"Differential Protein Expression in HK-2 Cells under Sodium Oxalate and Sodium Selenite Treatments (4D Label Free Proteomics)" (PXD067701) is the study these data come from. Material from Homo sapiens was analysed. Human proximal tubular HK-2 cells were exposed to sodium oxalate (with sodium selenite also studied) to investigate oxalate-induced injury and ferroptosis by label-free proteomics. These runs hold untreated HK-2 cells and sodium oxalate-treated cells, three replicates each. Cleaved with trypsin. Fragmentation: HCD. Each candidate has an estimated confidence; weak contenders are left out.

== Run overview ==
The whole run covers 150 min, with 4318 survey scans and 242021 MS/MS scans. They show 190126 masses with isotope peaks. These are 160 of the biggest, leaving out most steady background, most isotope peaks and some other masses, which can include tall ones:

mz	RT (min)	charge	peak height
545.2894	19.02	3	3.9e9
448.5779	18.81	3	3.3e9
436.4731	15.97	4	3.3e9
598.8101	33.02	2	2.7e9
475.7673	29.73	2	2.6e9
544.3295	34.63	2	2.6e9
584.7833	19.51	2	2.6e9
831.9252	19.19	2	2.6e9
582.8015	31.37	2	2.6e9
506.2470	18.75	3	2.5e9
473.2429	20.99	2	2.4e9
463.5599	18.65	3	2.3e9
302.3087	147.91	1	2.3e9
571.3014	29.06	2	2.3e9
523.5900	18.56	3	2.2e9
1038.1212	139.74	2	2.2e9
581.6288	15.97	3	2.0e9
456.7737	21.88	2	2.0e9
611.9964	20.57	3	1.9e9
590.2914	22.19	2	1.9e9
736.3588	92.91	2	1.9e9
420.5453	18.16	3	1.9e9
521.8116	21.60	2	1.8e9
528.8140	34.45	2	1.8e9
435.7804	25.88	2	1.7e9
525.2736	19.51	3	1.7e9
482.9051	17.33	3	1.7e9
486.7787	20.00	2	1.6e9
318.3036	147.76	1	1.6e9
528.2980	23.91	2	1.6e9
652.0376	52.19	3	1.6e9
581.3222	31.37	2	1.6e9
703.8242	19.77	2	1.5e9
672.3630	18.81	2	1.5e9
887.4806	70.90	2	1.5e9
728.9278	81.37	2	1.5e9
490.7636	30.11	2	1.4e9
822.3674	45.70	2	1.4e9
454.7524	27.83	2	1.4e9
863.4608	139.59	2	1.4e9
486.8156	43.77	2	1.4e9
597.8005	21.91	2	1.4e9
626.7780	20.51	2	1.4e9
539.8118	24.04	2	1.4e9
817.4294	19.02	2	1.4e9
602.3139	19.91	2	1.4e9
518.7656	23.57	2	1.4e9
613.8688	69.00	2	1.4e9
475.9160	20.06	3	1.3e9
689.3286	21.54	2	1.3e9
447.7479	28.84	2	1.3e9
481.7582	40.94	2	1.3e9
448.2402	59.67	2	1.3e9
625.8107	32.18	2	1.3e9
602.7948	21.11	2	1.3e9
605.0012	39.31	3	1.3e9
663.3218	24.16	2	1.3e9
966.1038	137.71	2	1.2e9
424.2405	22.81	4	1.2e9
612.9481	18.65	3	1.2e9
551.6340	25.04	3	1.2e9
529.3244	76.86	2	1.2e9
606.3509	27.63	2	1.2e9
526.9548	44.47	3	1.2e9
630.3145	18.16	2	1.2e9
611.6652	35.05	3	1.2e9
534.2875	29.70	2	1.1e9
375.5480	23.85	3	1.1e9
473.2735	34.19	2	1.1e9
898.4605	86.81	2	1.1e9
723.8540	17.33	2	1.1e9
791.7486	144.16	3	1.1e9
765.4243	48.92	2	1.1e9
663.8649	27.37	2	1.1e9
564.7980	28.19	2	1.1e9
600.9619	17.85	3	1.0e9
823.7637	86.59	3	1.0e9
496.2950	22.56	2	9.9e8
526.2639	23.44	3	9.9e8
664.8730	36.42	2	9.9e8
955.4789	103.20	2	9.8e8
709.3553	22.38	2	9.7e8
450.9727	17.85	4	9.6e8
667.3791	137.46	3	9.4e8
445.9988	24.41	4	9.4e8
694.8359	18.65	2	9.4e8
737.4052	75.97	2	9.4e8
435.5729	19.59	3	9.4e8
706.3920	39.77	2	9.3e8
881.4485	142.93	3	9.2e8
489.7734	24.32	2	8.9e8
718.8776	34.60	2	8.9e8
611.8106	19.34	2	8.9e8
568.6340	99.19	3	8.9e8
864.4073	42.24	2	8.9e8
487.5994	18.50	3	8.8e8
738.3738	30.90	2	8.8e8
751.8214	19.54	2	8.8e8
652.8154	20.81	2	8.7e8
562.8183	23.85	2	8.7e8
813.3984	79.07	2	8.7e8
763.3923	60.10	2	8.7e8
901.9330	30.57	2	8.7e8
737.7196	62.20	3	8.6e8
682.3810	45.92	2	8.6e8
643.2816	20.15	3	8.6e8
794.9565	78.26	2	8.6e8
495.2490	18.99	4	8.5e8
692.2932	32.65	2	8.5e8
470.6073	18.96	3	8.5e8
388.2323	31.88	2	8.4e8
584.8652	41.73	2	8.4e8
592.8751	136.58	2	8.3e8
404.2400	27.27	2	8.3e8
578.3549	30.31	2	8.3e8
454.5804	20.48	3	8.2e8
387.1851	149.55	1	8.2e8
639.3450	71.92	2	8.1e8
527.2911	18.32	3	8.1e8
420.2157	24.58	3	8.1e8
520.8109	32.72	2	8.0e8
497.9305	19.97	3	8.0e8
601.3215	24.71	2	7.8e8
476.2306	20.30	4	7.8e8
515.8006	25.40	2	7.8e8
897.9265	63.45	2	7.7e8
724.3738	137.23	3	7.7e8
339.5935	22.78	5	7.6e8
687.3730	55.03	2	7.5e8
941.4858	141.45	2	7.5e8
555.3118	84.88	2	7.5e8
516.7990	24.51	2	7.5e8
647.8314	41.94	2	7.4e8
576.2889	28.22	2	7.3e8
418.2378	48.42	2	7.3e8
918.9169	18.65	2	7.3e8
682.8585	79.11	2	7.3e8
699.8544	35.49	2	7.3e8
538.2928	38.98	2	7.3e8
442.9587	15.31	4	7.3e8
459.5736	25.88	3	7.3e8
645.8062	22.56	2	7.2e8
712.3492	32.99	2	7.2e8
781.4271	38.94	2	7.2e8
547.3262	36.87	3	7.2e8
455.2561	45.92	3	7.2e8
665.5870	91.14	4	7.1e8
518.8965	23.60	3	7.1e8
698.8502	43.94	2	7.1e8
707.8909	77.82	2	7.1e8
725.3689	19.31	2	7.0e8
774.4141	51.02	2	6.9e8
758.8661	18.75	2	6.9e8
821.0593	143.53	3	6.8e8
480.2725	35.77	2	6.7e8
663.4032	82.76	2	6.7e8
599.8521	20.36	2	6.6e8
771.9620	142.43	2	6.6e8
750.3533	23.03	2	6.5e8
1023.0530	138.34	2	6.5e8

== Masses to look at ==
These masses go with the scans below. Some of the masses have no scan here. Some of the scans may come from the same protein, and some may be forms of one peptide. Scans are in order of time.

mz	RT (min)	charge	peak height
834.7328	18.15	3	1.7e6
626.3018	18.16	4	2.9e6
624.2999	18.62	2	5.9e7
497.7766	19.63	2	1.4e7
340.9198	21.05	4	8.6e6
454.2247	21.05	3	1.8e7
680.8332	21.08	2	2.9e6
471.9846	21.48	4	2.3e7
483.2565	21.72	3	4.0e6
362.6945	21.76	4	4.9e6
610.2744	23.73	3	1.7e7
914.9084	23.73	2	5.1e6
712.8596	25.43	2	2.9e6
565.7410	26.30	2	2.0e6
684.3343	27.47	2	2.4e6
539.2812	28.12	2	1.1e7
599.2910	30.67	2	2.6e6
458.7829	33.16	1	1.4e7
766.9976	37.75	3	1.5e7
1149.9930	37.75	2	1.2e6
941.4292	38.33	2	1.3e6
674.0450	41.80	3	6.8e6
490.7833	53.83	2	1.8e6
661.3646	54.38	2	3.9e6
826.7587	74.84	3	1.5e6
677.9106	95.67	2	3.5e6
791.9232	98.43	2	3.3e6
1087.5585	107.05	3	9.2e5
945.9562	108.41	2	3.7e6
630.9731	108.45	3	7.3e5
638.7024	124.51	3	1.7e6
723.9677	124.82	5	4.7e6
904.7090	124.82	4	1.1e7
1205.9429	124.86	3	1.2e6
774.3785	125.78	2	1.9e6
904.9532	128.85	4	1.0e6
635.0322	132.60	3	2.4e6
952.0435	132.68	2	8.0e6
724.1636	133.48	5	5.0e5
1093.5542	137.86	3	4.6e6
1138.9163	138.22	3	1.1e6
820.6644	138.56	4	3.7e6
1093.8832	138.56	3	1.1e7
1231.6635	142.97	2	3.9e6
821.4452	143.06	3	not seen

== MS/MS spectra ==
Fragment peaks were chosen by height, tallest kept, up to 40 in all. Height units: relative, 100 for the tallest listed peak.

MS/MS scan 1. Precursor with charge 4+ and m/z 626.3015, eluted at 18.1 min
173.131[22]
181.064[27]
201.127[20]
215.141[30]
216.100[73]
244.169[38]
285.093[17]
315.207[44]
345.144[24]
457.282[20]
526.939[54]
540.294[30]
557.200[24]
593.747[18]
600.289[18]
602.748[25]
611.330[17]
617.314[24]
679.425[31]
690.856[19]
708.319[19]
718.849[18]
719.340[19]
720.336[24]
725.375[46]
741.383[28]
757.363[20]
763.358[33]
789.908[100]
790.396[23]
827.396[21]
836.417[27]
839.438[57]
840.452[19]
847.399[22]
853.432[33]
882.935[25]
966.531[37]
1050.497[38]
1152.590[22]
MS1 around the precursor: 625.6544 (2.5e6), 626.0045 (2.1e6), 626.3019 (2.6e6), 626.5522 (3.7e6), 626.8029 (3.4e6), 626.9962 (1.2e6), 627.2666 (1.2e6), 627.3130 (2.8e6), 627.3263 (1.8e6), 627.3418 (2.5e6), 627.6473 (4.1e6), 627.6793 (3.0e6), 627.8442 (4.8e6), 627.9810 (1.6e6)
Assigned peaks: b2 = 216.10, b3 = 345.14, y4 = 540.29, y5 = 611.33, y6 = 725.38, y7-NH3 = 836.42, y7 = 853.43, y8 = 966.53
Top hit: SQEIDDHQHEMSVLQNAHQQK
How sure: fairly high

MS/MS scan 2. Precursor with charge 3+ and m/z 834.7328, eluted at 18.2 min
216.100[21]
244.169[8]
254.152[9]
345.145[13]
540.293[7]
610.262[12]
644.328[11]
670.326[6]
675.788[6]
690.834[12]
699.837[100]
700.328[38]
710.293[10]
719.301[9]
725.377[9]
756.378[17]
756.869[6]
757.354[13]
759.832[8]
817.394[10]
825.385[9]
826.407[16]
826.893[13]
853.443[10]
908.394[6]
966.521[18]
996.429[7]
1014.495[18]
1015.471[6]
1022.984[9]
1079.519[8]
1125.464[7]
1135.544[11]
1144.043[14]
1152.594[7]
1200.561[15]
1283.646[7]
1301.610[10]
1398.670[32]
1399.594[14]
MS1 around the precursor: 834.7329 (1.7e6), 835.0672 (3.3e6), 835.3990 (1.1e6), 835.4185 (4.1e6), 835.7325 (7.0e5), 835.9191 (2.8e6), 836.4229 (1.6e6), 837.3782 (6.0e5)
The same neutral mass as scan 1, in a different charge state and at about the same time. Recurring here: scan 1's b2, b3, y4, y6, y7 and y8.
Assigned peaks: b2 = 216.10, b3 = 345.15, y4 = 540.29, b10 2+ = 610.26, b11 2+ = 675.79, b12-H2O 2+ = 710.29, b12 2+ = 719.30, y6 = 725.38, b13-H2O 2+ = 759.83, b14 2+ = 825.39, y7 = 853.44, y8 = 966.52, y17 2+ = 1022.98, y18 2+ = 1079.52, y19-NH3 2+ = 1135.54, y19 2+ = 1144.04, y11 = 1283.65
Top hit: SQEIDDHQHEMSVLQNAHQQK
How sure: high

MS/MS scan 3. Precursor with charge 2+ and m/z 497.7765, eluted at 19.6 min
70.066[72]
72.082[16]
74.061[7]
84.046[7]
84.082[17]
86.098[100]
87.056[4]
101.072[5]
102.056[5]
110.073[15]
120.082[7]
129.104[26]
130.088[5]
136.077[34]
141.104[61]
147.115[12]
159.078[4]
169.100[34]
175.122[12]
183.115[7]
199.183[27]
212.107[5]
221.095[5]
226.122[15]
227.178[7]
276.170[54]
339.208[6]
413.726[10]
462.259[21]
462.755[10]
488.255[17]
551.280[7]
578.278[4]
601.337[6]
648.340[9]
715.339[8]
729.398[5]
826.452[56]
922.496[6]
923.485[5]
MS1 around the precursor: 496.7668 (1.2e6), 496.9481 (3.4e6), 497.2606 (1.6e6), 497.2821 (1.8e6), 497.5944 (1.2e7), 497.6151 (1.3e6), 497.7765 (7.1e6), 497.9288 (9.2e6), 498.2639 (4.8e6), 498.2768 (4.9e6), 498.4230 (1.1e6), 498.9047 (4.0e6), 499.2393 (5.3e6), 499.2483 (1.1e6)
Assigned peaks: imm P = 70.07, imm T = 74.06, imm Q-NH3 = 84.05, imm L/I = 86.10, imm Q = 101.07, a2 = 141.10, b2 = 169.10, y1 = 175.12, internal PQ = 226.12, y2 = 276.17, internal PQI = 339.21, y7 2+ = 413.73, y8 2+ = 462.26, y4 = 488.26, y5 = 601.34, internal PPQIPD = 648.34, y6 = 729.40, y7 = 826.45
Top hit: APPQIPDTR
How sure: high

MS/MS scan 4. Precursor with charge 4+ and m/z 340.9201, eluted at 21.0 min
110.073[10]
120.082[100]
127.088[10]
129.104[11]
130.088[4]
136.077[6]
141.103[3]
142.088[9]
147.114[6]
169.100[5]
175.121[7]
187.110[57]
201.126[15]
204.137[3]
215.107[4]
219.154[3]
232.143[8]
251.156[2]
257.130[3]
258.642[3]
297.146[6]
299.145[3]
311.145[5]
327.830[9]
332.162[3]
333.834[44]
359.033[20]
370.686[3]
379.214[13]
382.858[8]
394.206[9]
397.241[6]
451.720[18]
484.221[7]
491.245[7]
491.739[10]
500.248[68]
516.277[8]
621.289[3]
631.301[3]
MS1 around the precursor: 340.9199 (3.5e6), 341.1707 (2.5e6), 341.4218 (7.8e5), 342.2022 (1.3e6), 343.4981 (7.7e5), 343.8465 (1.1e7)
Assigned peaks: imm H = 110.07, imm F = 120.08, y1 = 175.12, a2 = 187.11, b2 = 215.11, y2 = 232.14, y4 2+ = 258.64, y8 3+ = 333.83, y3 = 379.21, y9 3+ = 382.86, y6 2+ = 394.21, y7 2+ = 451.72, internal PDRD = 484.22, y8-H2O 2+ = 491.25, y8-NH3 2+ = 491.74, y8 2+ = 500.25, y4 = 516.28, y5 = 631.30
Top hit: DVFPDRDHFGR
How sure: high

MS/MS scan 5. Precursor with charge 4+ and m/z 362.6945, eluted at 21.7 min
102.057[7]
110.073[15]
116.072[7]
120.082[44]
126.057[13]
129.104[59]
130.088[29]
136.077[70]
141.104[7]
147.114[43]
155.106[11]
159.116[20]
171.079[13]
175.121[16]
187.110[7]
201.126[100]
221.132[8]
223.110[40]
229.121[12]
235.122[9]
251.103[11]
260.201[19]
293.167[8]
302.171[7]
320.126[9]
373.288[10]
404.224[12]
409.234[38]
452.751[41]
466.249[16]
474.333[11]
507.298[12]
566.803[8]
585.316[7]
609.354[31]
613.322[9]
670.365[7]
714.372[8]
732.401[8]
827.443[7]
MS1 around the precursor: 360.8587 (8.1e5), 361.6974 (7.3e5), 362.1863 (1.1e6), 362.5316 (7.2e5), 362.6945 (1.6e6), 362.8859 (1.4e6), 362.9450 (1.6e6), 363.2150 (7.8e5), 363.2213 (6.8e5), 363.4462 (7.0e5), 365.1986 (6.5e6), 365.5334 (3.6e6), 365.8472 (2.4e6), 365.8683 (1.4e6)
Assigned peaks: a1 = 102.06, imm H = 110.07, y1-H2O = 129.10, y1-NH3 = 130.09, y1 = 147.11, y2 = 260.20, y7 3+ = 302.17, y3 = 373.29, y6 2+ = 404.22, y7 2+ = 452.75, y9 2+ = 566.80
Top hit: ESVDLPHC[+57.0215]HLIK
How sure: high

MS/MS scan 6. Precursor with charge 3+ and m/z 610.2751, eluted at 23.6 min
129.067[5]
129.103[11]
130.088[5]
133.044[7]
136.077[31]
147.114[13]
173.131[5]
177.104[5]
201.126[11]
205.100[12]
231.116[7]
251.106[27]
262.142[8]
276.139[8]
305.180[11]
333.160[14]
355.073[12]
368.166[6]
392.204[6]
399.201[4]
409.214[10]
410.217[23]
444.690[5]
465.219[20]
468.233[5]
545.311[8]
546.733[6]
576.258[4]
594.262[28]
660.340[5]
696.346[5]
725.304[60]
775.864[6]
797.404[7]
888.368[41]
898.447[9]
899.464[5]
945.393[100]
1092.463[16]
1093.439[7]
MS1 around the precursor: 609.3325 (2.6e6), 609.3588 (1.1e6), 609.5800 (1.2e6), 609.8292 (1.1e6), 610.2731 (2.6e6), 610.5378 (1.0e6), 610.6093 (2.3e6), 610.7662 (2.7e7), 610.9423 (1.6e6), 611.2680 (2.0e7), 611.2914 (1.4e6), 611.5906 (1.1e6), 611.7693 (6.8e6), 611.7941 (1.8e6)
Assigned peaks: imm C(cam) = 133.04, imm Y = 136.08, a2 = 251.11, y7 2+ = 399.20, y5 = 545.31, y6 = 660.34, y13 2+ = 775.86, y7 = 797.40, y8 = 898.45
Top hit: DYC[+57.0215]DTYLTHDSPSVR
How sure: fairly high

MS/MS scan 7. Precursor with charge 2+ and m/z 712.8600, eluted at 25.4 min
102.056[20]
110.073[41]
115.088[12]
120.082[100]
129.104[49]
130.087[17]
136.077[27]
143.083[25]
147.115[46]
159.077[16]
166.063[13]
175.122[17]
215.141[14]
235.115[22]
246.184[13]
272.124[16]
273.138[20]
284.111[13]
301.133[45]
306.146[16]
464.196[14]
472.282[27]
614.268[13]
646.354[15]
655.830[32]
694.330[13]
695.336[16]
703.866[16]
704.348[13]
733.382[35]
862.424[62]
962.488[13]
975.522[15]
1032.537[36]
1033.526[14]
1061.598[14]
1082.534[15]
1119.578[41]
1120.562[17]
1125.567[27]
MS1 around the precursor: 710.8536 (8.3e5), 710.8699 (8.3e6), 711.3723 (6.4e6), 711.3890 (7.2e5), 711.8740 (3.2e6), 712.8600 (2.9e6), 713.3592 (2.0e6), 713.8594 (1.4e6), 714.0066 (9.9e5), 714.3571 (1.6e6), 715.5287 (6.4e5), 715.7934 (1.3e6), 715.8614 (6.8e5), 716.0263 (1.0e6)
Assigned peaks: imm E = 102.06, a2 = 115.09, y1-H2O = 129.10, y1-NH3 = 130.09, imm Y = 136.08, b2 = 143.08, y1 = 147.12, y2 = 246.18, b3 = 272.12, p-NH3 2+ = 704.35, y9 = 1082.53
Top hit: AAEATNDYETLVK
How sure: fairly high

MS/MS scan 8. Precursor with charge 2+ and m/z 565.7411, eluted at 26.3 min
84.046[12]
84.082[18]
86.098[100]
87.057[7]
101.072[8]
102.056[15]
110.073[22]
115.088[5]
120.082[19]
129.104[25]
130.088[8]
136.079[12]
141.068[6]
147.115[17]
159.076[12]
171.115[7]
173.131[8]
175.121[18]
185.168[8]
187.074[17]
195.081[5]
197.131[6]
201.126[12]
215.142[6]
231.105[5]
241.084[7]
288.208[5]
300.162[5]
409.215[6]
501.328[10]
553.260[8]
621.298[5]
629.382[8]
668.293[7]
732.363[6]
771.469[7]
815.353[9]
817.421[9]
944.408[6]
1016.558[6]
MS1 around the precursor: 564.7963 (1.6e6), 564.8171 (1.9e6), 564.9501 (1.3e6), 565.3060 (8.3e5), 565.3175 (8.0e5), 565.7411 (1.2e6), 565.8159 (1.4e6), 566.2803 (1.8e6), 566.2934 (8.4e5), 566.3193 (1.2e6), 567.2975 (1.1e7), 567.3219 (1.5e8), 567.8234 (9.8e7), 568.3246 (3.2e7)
Assigned peaks: imm E-H2O = 84.05, imm E = 102.06, imm F = 120.08, a2 = 159.08, y1 = 175.12, b2 = 187.07, y4 = 553.26, y5 = 668.29, y6 = 815.35, y7 = 944.41
Top hit: GEEFDC[+57.0215]AFR
How sure: high

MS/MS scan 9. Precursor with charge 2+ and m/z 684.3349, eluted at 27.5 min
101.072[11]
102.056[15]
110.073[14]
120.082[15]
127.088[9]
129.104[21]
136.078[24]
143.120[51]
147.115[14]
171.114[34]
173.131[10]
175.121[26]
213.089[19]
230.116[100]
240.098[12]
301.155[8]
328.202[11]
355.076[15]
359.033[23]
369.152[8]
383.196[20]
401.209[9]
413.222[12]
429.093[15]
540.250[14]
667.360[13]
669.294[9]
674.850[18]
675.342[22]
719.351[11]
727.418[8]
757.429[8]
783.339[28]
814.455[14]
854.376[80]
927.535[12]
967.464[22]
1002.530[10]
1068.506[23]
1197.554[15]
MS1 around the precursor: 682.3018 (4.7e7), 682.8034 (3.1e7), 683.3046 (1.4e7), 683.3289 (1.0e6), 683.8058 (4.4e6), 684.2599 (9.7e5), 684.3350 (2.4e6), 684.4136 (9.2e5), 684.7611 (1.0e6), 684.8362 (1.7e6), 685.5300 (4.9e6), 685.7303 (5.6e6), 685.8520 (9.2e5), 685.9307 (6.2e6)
Assigned peaks: imm E = 102.06, imm Y = 136.08, a2 = 143.12, b2 = 171.11, y1 = 175.12, b4-H2O = 383.20, b4 = 401.21, y4 = 540.25, y5 = 669.29, y6 = 783.34, y7 = 854.38, y8 = 967.46, y9 = 1068.51, y10 = 1197.55
Top hit: GIETIANEYSDR
How sure: high

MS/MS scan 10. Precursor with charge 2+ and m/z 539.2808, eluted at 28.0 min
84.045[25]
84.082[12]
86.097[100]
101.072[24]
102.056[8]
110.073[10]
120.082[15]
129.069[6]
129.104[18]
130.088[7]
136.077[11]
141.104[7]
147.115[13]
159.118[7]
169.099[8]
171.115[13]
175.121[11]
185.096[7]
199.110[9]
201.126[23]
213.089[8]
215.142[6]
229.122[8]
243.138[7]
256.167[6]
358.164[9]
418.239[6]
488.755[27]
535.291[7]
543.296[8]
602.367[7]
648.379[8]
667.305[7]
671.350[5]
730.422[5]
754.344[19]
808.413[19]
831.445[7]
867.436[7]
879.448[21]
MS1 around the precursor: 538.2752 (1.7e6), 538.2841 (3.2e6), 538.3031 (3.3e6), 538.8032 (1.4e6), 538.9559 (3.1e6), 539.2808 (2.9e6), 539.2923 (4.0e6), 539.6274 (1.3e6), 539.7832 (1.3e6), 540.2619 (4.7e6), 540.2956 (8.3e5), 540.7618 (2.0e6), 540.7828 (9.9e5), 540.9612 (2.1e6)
Assigned peaks: imm K-NH3 = 84.08, imm L/I = 86.10, imm F = 120.08, y1-H2O = 129.10, y1-NH3 = 130.09, internal PA-CO = 141.10, y1 = 147.12, internal PA = 169.10, a2 = 171.12, b2 = 199.11, internal IS = 201.13, y9 2+ = 488.76, y5 = 535.29, y6 = 648.38, y7 = 808.41, y8 = 879.45
Top hit: TPAC[+57.0215]ISFGPK
How sure: high

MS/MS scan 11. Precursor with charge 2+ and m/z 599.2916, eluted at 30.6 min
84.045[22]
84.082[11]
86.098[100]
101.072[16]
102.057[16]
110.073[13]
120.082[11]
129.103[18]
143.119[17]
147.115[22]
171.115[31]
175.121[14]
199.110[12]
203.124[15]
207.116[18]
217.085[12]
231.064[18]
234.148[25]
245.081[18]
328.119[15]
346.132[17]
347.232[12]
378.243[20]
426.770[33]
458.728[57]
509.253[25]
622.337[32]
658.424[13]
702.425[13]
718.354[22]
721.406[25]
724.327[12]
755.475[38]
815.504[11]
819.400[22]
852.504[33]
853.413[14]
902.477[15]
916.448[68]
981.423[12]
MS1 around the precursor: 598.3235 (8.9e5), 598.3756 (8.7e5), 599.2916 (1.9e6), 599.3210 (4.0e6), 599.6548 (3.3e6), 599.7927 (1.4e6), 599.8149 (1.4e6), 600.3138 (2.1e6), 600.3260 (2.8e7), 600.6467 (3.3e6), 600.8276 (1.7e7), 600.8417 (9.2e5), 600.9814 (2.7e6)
Assigned peaks: imm E-H2O = 84.05, imm L/I = 86.10, imm E = 102.06, y1 = 175.12, a2 = 217.09, b2 = 245.08, b3-H2O = 328.12, b3 = 346.13, y4 = 509.25, y5 = 622.34, y6 = 721.41
Top hit: DETMVIGNYR
How sure: high

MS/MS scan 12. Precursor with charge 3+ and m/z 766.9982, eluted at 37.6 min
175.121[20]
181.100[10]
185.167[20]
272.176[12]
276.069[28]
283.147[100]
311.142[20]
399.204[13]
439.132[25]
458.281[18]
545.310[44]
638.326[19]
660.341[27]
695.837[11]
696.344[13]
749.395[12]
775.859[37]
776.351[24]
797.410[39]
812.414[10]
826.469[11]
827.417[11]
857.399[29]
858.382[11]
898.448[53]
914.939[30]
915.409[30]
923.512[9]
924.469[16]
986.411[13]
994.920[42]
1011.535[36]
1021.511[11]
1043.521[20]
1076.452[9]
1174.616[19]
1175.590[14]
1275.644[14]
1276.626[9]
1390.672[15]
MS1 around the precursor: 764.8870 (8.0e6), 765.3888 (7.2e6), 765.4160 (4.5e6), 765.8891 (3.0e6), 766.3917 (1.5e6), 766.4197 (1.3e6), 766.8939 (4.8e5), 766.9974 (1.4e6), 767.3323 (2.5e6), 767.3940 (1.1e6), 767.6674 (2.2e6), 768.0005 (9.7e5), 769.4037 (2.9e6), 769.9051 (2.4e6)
Relative to scan 6, this peptide measures about 470.17 Da heavier. Shared peaks include that scan's y5, y6, y7 2+, y8 and y13 2+.
Assigned peaks: y1 = 175.12, internal C[+57.0215]D = 276.07, a2 = 283.15, b2 = 311.14, y7 2+ = 399.20, internal YC[+57.0215]D = 439.13, y4 = 458.28, y5 = 545.31, y11 2+ = 638.33, y6 = 660.34, y12 2+ = 695.84, y12 2+ iso1 = 696.34, y13 2+ = 775.86, y14 2+ = 857.40, y8 = 898.45, y16-NH3 2+ = 986.41, y16 2+ = 994.92, y9 = 1011.54, y17 2+ = 1076.45, y11 = 1275.64, y12 = 1390.67
Top hit: FYC[+57.0215]DYC[+57.0215]DTYLTHDSPSVR
How sure: high

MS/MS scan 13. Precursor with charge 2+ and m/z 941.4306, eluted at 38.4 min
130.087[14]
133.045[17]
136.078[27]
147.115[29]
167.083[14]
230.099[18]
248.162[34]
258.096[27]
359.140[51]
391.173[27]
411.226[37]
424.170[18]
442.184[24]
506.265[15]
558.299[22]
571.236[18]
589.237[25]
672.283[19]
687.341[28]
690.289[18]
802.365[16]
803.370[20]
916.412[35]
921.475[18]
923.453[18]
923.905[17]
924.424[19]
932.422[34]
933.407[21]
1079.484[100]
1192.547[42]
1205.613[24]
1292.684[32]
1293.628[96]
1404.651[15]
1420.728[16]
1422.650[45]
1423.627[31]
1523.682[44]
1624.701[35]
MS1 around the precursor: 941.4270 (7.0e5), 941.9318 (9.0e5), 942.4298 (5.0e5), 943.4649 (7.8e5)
Assigned peaks: y1-NH3 = 130.09, a1 = 133.05, imm Y = 136.08, y1 = 147.12, a2 = 230.10, y2 = 248.16, b2 = 258.10, b3 = 359.14, y3 = 411.23, b4-H2O = 442.18, y4 = 558.30, b5 = 589.24, b6-H2O = 672.28, y5 = 687.34, b6 = 690.29, y6 = 802.37, b7 = 803.37, y7 = 916.41, p-H2O 2+ = 932.42, y8 = 1079.48, y9 = 1192.55, y10 = 1293.63, y11-H2O = 1404.65, y11 = 1422.65, y12 = 1523.68
Top hit: C[+57.0215]PTTETIYNDEFYTK
How sure: high

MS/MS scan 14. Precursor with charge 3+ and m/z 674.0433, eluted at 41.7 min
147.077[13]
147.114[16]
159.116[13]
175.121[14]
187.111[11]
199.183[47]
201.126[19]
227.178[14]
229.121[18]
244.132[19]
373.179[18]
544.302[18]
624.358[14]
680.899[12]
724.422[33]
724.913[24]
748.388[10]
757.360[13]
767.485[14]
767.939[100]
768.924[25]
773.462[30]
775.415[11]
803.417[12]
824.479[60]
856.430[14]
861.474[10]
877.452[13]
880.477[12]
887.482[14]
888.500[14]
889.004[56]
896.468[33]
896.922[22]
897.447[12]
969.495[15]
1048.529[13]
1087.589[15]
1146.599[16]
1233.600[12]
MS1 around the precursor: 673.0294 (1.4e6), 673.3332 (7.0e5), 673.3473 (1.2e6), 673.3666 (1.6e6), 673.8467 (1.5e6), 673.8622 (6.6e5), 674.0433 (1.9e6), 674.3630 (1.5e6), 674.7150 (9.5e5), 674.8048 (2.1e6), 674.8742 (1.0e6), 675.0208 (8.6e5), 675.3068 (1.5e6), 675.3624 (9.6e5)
Assigned peaks: y1 = 147.11, y3 2+ = 187.11, y4 2+ = 244.13, y9 2+ = 544.30, b7 = 748.39, b8 = 861.47, y9 = 1087.59
Top hit: GLVPPM[+15.9949]HLADILMKNPEK selected as M+1
How sure: very low

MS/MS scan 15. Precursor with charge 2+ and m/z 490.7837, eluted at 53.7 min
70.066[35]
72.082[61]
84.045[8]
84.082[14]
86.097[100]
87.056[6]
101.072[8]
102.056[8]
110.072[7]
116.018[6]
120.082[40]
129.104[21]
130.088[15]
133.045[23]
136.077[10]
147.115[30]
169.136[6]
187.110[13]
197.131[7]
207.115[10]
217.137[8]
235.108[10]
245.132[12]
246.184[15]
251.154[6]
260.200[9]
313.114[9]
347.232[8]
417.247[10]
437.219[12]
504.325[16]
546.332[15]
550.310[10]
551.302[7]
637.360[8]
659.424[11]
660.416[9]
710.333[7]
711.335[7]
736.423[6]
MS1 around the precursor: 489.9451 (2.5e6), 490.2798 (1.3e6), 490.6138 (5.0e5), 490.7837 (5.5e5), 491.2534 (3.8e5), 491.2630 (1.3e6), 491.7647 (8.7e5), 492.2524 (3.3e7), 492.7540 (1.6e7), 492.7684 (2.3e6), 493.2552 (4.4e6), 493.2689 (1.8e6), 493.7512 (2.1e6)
Assigned peaks: imm P = 70.07, imm V = 72.08, imm K-NH3 = 84.08, imm L/I = 86.10, imm F = 120.08, y1-H2O = 129.10, y1-NH3 = 130.09, imm Y = 136.08, y1 = 147.12, internal PV-CO = 169.14, internal PV = 197.13, a2 = 217.14, b2 = 245.13, y2 = 246.18, y7 2+ = 417.25, y5 = 637.36, y6 = 736.42
Top hit: FPVIYDVK
How sure: high

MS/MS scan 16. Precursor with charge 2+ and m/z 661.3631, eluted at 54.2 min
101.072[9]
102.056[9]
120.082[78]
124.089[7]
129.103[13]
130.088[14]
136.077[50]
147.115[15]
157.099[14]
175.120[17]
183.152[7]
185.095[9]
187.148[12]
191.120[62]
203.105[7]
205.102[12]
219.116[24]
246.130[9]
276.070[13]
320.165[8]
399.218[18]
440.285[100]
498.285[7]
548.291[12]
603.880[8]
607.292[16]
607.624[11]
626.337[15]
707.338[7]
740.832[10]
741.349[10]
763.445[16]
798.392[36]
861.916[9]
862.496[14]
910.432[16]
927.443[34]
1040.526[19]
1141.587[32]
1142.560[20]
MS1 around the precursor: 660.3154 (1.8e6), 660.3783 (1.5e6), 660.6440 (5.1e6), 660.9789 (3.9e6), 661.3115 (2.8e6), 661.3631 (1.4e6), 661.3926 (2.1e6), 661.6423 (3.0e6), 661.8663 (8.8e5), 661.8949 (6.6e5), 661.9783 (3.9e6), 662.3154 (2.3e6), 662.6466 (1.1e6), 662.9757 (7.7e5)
Assigned peaks: imm Q = 101.07, imm E = 102.06, y1-H2O = 129.10, y1-NH3 = 130.09, y1 = 147.12, b2-H2O = 185.10, b2 = 203.11, y7 = 763.45, y8 = 862.50
Top hit: TTEQVTAMLLSK
How sure: medium

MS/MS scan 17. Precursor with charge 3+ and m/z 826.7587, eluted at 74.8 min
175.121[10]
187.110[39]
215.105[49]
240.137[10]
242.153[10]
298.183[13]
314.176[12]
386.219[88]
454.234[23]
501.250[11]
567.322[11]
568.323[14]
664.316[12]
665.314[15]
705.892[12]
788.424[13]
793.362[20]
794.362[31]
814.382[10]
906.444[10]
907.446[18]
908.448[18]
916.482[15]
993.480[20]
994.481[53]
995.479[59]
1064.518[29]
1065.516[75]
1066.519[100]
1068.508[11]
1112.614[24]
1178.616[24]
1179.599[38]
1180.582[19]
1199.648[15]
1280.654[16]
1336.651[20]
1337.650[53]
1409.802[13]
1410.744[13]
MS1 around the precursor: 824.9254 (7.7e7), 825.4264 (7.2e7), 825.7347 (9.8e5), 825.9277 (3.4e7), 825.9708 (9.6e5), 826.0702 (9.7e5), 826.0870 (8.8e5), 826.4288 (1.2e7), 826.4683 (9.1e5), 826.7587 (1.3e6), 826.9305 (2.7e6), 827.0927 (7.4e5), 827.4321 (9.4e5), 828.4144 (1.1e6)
Assigned peaks: -
Top hit: no peptide assigned

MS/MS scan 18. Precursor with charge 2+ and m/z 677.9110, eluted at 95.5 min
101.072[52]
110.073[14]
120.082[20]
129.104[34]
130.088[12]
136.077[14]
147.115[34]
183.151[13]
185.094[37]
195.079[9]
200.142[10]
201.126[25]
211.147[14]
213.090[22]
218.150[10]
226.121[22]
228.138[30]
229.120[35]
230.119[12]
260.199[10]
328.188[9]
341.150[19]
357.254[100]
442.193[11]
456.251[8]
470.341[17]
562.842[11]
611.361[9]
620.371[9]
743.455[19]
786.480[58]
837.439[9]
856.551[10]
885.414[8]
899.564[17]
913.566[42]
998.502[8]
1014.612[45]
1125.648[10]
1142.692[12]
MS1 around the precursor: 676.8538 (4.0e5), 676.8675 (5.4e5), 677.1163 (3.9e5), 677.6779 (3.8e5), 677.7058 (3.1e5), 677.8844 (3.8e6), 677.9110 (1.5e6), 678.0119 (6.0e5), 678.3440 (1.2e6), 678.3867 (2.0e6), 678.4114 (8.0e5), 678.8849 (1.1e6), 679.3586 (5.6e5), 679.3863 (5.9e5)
Assigned peaks: imm Q = 101.07, y1-H2O = 129.10, y1-NH3 = 130.09, y1 = 147.12, a2 = 201.13, b2 = 229.12, y2 = 260.20, b3 = 328.19, b4 = 456.25, y8 = 786.48, y9 = 899.56
Top hit: DIVQLPTGLTGIK
How sure: high

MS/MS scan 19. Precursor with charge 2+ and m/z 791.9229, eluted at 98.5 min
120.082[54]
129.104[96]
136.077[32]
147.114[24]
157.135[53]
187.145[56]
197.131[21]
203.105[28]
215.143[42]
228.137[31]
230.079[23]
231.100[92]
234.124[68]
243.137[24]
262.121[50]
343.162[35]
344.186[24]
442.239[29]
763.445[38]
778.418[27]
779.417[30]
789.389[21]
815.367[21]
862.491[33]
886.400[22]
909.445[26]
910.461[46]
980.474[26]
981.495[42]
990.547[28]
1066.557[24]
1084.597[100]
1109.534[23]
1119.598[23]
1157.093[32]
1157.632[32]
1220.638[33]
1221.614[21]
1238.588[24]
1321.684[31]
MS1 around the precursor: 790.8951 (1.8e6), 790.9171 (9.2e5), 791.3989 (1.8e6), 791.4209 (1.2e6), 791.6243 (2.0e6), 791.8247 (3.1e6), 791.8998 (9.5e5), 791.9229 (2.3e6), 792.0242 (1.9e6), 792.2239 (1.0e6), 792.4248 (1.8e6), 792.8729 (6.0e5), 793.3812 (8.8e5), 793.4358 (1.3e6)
Assigned peaks: imm F = 120.08, y1 = 147.11, a2 = 234.12, b2 = 262.12, y7 = 763.45, y8 = 862.49, y9 = 990.55, y10 = 1119.60, y11 = 1220.64, y12 = 1321.68
Top hit: NFTTEQVTAMLLSK
How sure: high

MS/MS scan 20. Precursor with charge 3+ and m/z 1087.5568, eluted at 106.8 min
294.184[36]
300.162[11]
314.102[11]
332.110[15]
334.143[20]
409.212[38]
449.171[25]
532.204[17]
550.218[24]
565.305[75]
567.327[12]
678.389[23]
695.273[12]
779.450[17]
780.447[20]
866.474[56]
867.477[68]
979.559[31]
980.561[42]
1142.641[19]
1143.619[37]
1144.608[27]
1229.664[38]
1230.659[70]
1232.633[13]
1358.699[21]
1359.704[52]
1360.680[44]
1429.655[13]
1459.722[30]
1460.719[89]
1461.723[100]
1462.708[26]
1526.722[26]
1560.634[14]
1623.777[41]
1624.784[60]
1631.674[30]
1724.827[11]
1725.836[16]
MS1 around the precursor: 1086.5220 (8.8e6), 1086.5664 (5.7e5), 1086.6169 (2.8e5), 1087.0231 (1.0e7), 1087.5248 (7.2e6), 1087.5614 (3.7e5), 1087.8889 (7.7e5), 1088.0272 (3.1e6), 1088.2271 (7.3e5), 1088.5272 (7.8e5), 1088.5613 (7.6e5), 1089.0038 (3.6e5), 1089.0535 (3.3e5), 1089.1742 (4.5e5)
Assigned peaks: b13 = 1461.72, y13 = 1526.72
Top hit: HIAELNPYVHVTSSSVPFNETTDLSFLDK
How sure: low

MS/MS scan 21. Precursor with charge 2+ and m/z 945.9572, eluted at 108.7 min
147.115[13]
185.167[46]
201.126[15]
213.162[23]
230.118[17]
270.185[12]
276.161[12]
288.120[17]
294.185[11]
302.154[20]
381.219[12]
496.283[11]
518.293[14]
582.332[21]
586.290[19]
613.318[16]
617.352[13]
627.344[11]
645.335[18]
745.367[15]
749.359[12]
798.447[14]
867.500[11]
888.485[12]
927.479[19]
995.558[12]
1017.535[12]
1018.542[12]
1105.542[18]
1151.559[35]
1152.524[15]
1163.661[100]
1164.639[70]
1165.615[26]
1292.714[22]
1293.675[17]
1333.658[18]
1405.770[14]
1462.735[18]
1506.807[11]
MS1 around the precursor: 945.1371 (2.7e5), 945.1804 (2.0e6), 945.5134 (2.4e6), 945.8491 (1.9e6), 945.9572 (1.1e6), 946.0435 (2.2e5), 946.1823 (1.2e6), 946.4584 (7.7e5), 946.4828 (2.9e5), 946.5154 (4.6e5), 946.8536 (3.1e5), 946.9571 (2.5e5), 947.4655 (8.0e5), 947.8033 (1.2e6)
Assigned peaks: y1 = 147.12, b2 = 230.12, y2 = 276.16, y4 = 586.29, y5 = 749.36, y9 = 1105.54, y11 = 1333.66
Top hit: TQNDVDIADVAYYFEK
How sure: fairly high
Likely also present: VLGETANILETGETLEPAGAHLVLEEK/3 at m/z 945.18, with b2 = 213.16, b3 = 270.19, y4 = 518.29, b8 = 798.45, y11 = 1163.66

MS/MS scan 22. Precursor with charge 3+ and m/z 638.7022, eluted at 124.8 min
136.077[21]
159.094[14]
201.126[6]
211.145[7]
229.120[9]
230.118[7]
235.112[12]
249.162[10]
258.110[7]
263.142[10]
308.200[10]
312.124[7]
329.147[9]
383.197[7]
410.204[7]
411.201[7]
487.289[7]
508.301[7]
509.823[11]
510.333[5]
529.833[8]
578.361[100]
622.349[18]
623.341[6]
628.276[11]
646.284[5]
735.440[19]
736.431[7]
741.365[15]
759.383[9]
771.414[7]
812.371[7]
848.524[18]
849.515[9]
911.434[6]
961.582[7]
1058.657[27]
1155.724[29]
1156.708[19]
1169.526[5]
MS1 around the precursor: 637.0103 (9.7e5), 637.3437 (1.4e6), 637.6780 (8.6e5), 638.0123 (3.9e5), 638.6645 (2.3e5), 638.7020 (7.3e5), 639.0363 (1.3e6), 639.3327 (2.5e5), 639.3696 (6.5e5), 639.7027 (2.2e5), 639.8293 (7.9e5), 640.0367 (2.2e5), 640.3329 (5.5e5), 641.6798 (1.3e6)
Assigned peaks: internal IP = 211.15, a2 = 230.12, b2 = 258.11, internal IPP = 308.20, b3-NH3 = 312.12, b3 = 329.15, b4-H2O = 410.20, y4 = 508.30, y9 2+ = 529.83, y10 2+ = 578.36, y5 = 622.35, b6-H2O = 628.28, b6 = 646.28, y6 = 735.44, b7-H2O = 741.37, b7 = 759.38, y7 = 848.52, y8 = 961.58, y9 = 1058.66, y10 = 1155.72
Top hit: QEAVSMIPPLLLNVRPH
How sure: high

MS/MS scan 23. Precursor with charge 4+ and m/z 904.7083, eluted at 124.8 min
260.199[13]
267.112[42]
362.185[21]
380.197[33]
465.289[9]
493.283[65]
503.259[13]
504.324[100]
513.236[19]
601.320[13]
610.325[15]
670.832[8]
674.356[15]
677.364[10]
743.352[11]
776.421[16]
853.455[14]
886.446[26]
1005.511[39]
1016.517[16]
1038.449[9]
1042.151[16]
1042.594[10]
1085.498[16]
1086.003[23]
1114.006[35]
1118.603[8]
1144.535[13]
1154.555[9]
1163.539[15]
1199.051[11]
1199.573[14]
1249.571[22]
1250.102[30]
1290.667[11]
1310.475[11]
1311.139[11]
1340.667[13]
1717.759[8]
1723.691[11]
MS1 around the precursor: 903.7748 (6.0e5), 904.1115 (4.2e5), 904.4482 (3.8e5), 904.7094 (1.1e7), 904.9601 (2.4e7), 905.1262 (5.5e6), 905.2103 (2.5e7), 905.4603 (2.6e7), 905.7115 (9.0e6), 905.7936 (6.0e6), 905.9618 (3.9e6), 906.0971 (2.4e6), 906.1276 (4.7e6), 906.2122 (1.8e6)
Assigned peaks: y2 = 260.20, b2 = 267.11, b3-H2O = 362.19, b3 = 380.20, a4 = 465.29, b4 = 493.28, b9 2+ = 503.26, y4 = 504.32, internal PSVND = 513.24, b11-H2O 2+ = 601.32, b11 2+ = 610.33, b6 = 677.36, b7 = 776.42, y7 = 853.46, b9 = 1005.51, y8 = 1016.52, y18 2+ = 1085.50, y18 2+ iso1 = 1086.00, y19 2+ = 1114.01, b10 = 1118.60, y20-H2O 2+ = 1154.56, y20 2+ = 1163.54, y21 2+ = 1199.05, y22 2+ = 1249.57, b12 = 1290.67, y14 = 1717.76
Top hit: HELLPSVNDITAVGPAHFYATNDHYFSDPFLK
How sure: high

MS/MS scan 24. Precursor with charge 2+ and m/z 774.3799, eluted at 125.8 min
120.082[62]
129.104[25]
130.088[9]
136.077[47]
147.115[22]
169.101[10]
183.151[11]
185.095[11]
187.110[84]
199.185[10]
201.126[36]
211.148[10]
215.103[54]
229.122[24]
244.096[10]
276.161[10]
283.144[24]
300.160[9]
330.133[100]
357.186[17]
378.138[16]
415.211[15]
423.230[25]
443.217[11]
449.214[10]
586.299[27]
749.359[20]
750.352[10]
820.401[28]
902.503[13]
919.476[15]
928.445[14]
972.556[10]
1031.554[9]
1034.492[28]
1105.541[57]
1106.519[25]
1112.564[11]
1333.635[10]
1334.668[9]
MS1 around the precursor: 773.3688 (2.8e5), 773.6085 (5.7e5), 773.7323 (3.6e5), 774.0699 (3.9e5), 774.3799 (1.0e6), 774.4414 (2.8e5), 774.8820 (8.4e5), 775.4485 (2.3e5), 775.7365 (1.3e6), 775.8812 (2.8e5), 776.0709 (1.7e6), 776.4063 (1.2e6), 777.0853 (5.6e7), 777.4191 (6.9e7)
Against scan 21, this peptide measures about 343.15 Da lighter. Shared peaks include scan 21's y1, y2, y4, y5, y9 and y11.
Assigned peaks: imm F = 120.08, y1-H2O = 129.10, y1-NH3 = 130.09, imm Y = 136.08, y1 = 147.12, a2 = 187.11, internal DI-CO = 201.13, b2 = 215.10, internal DI = 229.12, y2 = 276.16, internal DIA = 300.16, b3 = 330.13, y3 = 423.23, b4 = 443.22, y4 = 586.30, y5 = 749.36, y6 = 820.40, y7 = 919.48, y8 = 1034.49, y9 = 1105.54, y11 = 1333.64
Top hit: DVDIADVAYYFEK
How sure: high

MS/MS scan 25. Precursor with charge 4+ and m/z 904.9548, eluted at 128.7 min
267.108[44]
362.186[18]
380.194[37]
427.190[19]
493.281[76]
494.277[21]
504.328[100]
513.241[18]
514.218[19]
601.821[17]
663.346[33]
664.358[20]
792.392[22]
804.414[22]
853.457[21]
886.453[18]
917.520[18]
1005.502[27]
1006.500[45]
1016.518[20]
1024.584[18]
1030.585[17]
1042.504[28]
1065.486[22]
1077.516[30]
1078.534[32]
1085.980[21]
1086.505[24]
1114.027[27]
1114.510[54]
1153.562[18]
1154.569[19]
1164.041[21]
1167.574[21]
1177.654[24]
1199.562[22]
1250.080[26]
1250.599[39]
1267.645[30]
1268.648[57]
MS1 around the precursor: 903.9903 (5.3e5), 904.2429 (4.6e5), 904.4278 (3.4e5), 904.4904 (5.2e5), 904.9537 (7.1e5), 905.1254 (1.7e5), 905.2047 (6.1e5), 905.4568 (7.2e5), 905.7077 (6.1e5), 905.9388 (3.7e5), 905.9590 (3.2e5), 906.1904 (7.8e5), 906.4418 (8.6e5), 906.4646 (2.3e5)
Compared with scan 23, this peptide measures about 0.99 Da heavier. Shared peaks include that scan's b2, b3, b4, b9, y7 and y8. Moved by the same mass, divided by the ion's charge: that scan's y18 2+ to 1085.98, y19 2+ to 1114.51, y20 2+ to 1164.04, y21 2+ to 1199.56, y22 2+ to 1250.08.
Assigned peaks: b2 = 267.11, b3-H2O = 362.19, b3 = 380.19, b4 = 493.28, y7 = 853.46, b9 = 1005.50, y8 = 1016.52, y18 2+ = 1085.98, y19 2+ = 1114.51, y9 = 1153.56, y9 iso1 = 1154.57, y20 2+ = 1164.04, y21 2+ = 1199.56, y22 2+ = 1250.08, y10-H2O = 1250.60
Top hit: HELLPSVNDITAVGPAHFYATN[+0.9840]DHYFSDPFLK
How sure: medium

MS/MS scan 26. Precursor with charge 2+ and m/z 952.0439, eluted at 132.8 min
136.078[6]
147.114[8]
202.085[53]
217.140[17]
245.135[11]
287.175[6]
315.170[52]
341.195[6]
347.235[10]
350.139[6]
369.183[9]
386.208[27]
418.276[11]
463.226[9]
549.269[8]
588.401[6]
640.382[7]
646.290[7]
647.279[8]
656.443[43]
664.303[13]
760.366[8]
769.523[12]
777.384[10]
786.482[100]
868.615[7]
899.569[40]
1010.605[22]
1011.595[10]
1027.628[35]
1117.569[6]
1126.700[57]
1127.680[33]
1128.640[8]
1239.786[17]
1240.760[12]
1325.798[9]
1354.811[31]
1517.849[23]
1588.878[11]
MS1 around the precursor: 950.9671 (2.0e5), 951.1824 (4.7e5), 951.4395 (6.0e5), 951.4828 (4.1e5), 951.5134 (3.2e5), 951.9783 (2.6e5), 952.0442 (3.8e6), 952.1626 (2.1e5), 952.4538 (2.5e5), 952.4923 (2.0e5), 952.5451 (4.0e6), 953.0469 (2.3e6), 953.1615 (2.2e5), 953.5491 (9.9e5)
Against scan 18, the neutral mass is about 548.27 Da heavier. Shared peaks include scan 18's y1, y8 and y9. Moved by the same mass: that scan's b2 to 777.38 (b7 here).
Assigned peaks: imm Y = 136.08, y1 = 147.11, b2 = 202.09, a3 = 287.18, b3 = 315.17, internal AYD = 350.14, b4-NH3 = 369.18, b4 = 386.21, y4 = 418.28, internal LAYD = 463.23, b5 = 549.27, b6-H2O = 646.29, b6-NH3 = 647.28, b6 = 664.30, b7-NH3 = 760.37, b7 = 777.38, y8 = 786.48, y9 = 899.57, y10-NH3 = 1010.61, y10 = 1027.63, y11 = 1126.70, y12 = 1239.79, y13 = 1354.81
Top hit: SNLAYDIVQLPTGLTGIK
How sure: high

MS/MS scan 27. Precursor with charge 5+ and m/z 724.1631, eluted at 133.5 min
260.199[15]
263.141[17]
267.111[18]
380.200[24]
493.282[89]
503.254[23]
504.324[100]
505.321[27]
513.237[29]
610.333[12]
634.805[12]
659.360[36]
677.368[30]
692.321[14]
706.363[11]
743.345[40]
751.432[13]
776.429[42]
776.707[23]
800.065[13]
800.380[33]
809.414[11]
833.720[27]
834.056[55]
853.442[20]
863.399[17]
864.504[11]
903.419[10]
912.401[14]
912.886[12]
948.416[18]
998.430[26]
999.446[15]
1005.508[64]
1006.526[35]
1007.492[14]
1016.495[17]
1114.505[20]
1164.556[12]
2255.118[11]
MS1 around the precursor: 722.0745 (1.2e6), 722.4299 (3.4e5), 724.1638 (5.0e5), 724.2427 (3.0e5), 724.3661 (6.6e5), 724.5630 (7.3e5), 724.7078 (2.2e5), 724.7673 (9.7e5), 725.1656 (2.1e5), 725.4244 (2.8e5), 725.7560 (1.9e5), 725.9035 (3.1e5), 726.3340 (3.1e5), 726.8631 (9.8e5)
Against scan 23, this peptide measures about 0.98 Da heavier. The peaks in common include scan 23's b7, b9, b9 2+, b11 2+, y2, y4, y7 and y8. Shifted by that mass, divided by the ion's charge: scan 23's y19 2+ to 1114.51.
Assigned peaks: y2 = 260.20, b2 = 267.11, b3 = 380.20, b4 = 493.28, b9 2+ = 503.25, y4 = 504.32, internal PSVND = 513.24, b11 2+ = 610.33, y10 2+ = 634.81, b6-H2O = 659.36, b6 = 677.37, y11 2+ = 692.32, y19 3+ = 743.35, b7 = 776.43, y22 3+ = 833.72, y22 3+ iso1 = 834.06, y7 = 853.44, b9 = 1005.51, y8 = 1016.50, y19 2+ = 1114.51
Top hit: HELLPSVNDITAVGPAHFYATN[+0.9840]DHYFSDPFLK
How sure: fairly high

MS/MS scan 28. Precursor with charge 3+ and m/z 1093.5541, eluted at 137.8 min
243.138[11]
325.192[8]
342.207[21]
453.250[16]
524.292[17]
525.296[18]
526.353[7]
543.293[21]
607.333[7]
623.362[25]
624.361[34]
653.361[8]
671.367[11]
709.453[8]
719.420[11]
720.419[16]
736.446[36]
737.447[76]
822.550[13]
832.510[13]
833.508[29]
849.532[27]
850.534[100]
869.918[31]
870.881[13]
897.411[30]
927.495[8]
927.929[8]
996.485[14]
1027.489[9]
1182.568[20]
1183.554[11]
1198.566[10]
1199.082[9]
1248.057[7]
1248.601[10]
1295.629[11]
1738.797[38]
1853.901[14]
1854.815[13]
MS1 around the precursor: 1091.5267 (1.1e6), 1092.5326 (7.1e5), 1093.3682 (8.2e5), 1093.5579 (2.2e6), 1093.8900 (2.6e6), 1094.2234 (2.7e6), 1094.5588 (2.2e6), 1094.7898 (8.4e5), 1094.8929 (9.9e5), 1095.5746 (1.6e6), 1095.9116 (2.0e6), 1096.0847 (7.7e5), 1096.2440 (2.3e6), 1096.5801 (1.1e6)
Assigned peaks: b3 = 342.21, y5 = 543.29, b6-H2O = 653.36, b6 = 671.37, y16 2+ = 869.92, y8 = 897.41, y9 = 996.49, y19 2+ = 1027.49, y10 = 1182.57, y22 2+ = 1198.57, y11 = 1295.63, y16 = 1738.80
Top hit: VLELDTLVDNLSIDPSSGDIWVGC[+57.0215]HPNGQK
How sure: fairly high

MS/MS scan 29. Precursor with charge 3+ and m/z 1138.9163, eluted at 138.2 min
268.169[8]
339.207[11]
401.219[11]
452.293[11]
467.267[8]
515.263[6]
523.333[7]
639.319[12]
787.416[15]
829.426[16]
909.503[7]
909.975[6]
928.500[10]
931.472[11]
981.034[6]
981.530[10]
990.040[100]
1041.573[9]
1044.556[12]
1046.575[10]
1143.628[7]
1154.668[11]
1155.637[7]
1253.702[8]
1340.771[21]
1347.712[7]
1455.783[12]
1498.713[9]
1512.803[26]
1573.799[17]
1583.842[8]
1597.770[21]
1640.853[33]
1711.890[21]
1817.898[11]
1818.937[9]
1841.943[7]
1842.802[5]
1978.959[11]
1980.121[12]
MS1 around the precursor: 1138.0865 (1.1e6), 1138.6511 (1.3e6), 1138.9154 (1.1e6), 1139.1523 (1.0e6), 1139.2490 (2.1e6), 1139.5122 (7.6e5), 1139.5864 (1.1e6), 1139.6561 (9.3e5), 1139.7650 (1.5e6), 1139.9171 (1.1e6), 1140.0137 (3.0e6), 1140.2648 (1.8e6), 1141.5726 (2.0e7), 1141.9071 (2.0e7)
Assigned peaks: y4-NH3 = 515.26, y14 2+ = 787.42, y8 = 931.47, y9 = 1044.56, y10 = 1143.63, y12 = 1347.71, b13 = 1498.71, y14 = 1573.80, b14 = 1597.77, y16 = 1817.90, b16 = 1841.94
Top hit: TTQLIEMLHADMNVPFPEGFVIANDVDNKR
How sure: low

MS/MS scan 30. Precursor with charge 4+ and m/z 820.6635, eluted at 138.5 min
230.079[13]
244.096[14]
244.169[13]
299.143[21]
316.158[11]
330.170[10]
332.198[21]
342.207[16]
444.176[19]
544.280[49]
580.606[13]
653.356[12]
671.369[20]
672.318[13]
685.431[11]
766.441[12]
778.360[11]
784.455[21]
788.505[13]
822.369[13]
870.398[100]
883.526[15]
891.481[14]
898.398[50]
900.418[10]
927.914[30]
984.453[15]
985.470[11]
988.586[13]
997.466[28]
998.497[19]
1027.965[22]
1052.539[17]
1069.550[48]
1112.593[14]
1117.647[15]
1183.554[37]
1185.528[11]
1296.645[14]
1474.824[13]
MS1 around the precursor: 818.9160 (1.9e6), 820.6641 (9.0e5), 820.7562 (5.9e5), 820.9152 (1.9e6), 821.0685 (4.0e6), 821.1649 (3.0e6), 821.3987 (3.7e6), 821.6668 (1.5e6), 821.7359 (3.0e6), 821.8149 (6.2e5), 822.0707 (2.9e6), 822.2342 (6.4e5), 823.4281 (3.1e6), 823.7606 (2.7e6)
Compared with scan 28, this peptide measures about 0.98 Da heavier. Shared peaks include scan 28's b3 and b6. Moved by the same mass, divided by the ion's charge: scan 28's y5 to 544.28, y8 to 898.40, y9 to 997.47, y10 to 1183.55, y16 2+ to 870.40.
Assigned peaks: internal DN = 230.08, internal LDT = 330.17, y3 = 332.20, b3 = 342.21, internal PSSGD = 444.18, y5 = 544.28, y16 3+ = 580.61, b6-H2O = 653.36, b6 = 671.37, b7-H2O = 766.44, y14 2+ = 778.36, b7 = 784.46, y16 2+ = 870.40, b8 = 883.53, y8 = 898.40, y17 2+ = 927.91, y18 2+ = 984.45, y9 = 997.47, y19 2+ = 1027.97, b10 = 1112.59, y10 = 1183.55, y11 = 1296.65
Top hit: VLELDTLVDNLSIDPSSGDIWVGC[+57.0215]HPN[+0.9840]GQK
How sure: high

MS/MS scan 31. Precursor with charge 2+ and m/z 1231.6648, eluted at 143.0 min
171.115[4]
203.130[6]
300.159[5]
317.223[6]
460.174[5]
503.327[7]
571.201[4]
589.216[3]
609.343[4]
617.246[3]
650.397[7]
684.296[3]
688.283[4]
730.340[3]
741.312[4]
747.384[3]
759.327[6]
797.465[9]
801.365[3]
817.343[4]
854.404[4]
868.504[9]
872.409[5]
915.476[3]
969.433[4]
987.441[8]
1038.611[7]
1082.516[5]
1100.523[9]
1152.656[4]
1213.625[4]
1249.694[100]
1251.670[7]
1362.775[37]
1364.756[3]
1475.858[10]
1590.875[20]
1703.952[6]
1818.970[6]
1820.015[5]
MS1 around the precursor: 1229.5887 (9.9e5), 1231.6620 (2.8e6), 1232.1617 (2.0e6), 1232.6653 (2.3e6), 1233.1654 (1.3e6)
Assigned peaks: b2 = 171.12, b3 = 300.16, y3 = 317.22, y5 = 503.33, y6 = 650.40, b8-H2O = 741.31, b8 = 759.33, y7 = 797.47, b9-H2O = 854.40, y8 = 868.50, b9 = 872.41, b10-H2O = 969.43, b10 = 987.44, y10 = 1038.61, b11-H2O = 1082.52, b11 = 1100.52, y11 = 1152.66, b12 = 1213.63, y12 = 1249.69, y13 = 1362.78, y14 = 1475.86
Top hit: GIEAGSEDIDILPNGLAFFSVGLK
How sure: high

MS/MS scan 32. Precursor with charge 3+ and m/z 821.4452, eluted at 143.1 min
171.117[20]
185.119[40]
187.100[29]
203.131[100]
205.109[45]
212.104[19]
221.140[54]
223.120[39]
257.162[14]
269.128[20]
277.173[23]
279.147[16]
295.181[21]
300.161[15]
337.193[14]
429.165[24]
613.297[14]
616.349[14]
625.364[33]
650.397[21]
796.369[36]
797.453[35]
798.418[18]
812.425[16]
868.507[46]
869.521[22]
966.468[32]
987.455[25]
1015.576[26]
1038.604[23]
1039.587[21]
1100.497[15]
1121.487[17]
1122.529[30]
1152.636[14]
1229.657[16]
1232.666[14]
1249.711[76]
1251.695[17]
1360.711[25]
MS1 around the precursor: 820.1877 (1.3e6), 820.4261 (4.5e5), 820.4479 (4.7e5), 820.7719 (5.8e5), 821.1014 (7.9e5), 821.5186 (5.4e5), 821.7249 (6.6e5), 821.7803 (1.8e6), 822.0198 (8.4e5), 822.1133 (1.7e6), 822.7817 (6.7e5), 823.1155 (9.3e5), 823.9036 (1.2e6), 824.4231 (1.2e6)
The same neutral mass as scan 31, at another charge and at about the same time. The peaks in common include scan 31's b3, b10, y6, y7, y8, y10, y11 and y12.
Assigned peaks: b2 = 171.12, internal PNG = 269.13, b3 = 300.16, y12-H2O 2+ = 616.35, y12 2+ = 625.36, y6 = 650.40, y7 = 797.45, y8 = 868.51, b10 = 987.46, y10 = 1038.60, b11 = 1100.50, y11 = 1152.64, y12-NH3 = 1232.67, y12 = 1249.71
Top hit: GIEAGSEDIDILPNGLAFFSVGLK
How sure: fairly high

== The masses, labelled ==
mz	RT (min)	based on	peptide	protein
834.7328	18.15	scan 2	SQEIDDHQHEMSVLQNAHQQK	TRIP11
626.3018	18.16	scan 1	SQEIDDHQHEMSVLQNAHQQK	TRIP11
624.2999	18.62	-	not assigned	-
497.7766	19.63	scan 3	APPQIPDTR	MEAF6
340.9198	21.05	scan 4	DVFPDRDHFGR	MCCC2
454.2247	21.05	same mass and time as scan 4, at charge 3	DVFPDRDHFGR	MCCC2
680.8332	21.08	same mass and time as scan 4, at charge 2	DVFPDRDHFGR	MCCC2
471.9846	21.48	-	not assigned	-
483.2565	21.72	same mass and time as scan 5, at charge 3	ESVDLPHC[+57.0215]HLIK	PON2
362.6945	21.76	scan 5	ESVDLPHC[+57.0215]HLIK	PON2
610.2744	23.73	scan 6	DYC[+57.0215]DTYLTHDSPSVR	SNRPC
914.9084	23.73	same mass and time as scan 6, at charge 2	DYC[+57.0215]DTYLTHDSPSVR	SNRPC
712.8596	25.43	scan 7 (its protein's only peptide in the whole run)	AAEATNDYETLVK	ERCC6L (rests on one peptide)
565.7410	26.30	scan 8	GEEFDC[+57.0215]AFR	NSUN2
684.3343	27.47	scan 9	GIETIANEYSDR	HSPA4 (or a close relative)
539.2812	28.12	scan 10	TPAC[+57.0215]ISFGPK	HSPA4
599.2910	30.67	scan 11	DETMVIGNYR	TMED9 (or a close relative)
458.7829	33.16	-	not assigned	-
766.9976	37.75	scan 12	FYC[+57.0215]DYC[+57.0215]DTYLTHDSPSVR	SNRPC
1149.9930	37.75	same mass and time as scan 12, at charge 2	FYC[+57.0215]DYC[+57.0215]DTYLTHDSPSVR	SNRPC
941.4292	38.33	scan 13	C[+57.0215]PTTETIYNDEFYTK	UBA6
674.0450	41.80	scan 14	GLVPPM[+15.9949]HLADILMKNPEK selected as M+1 (only a guess)	PDCD11, if the peptide is right
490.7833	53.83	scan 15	FPVIYDVK	CNOT7
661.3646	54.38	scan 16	TTEQVTAMLLSK (uncertain)	HSPA4, if the peptide is right
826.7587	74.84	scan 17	not assigned	-
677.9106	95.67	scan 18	DIVQLPTGLTGIK	HSPA4
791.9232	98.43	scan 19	NFTTEQVTAMLLSK	HSPA4
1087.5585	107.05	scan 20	HIAELNPYVHVTSSSVPFNETTDLSFLDK (uncertain)	UBA6, if the peptide is right
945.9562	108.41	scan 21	TQNDVDIADVAYYFEK	EPCAM
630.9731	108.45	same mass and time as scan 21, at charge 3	TQNDVDIADVAYYFEK	EPCAM
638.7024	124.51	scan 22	QEAVSMIPPLLLNVRPH	NSUN2
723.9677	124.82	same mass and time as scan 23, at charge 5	HELLPSVNDITAVGPAHFYATNDHYFSDPFLK	PON2
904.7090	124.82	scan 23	HELLPSVNDITAVGPAHFYATNDHYFSDPFLK	PON2
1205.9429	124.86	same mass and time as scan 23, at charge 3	HELLPSVNDITAVGPAHFYATNDHYFSDPFLK	PON2
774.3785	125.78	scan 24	DVDIADVAYYFEK	EPCAM
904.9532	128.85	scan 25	HELLPSVNDITAVGPAHFYATN[+0.9840]DHYFSDPFLK (uncertain)	PON2, if the peptide is right
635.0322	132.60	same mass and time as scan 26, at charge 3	SNLAYDIVQLPTGLTGIK	HSPA4
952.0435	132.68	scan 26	SNLAYDIVQLPTGLTGIK	HSPA4
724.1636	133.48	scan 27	HELLPSVNDITAVGPAHFYATN[+0.9840]DHYFSDPFLK	PON2
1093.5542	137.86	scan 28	VLELDTLVDNLSIDPSSGDIWVGC[+57.0215]HPNGQK	PON2
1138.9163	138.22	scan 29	TTQLIEMLHADMNVPFPEGFVIANDVDNKR (uncertain)	NSUN2, if the peptide is right
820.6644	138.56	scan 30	VLELDTLVDNLSIDPSSGDIWVGC[+57.0215]HPN[+0.9840]GQK	PON2
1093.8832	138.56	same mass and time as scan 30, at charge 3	VLELDTLVDNLSIDPSSGDIWVGC[+57.0215]HPN[+0.9840]GQK	PON2
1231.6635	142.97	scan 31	GIEAGSEDIDILPNGLAFFSVGLK	PON2
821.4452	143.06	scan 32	GIEAGSEDIDILPNGLAFFSVGLK	PON2

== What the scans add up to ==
- Scans 5, 23, 27, 28, 30, 31 and 32: 4 peptides of Serum paraoxonase/arylesterase 2 (PON2, Q15165). These scans cover residues 35-70, 160-191 and 260-289 of its 354 residues. Scan 25 may belong here too.
- Scans 6 and 12: 2 peptides of U1 small nuclear ribonucleoprotein C (SNRPC, P09234). These scans cover residues 4-21 of its 159 residues.
- Scans 8 and 22: 2 peptides of RNA cytosine C(5)-methyltransferase NSUN2 (NSUN2, Q08J23). These scans cover residues 161-177 and 594-602 of its 767 residues. Scan 29 may belong here too.
- Scans 9, 10, 18, 19 and 26: 5 peptides of Heat shock 70 kDa protein 4 (HSPA4, P34932). These scans cover residues 22-33, 35-44, 85-102 and 111-124 of its 840 residues. 1 of the peptides could also come from a close relative. Scan 16 may belong here too.
- Scans 21 and 24: 2 peptides of Epithelial cell adhesion molecule (EPCAM, P16422). These scans cover residues 203-218 of its 314 residues.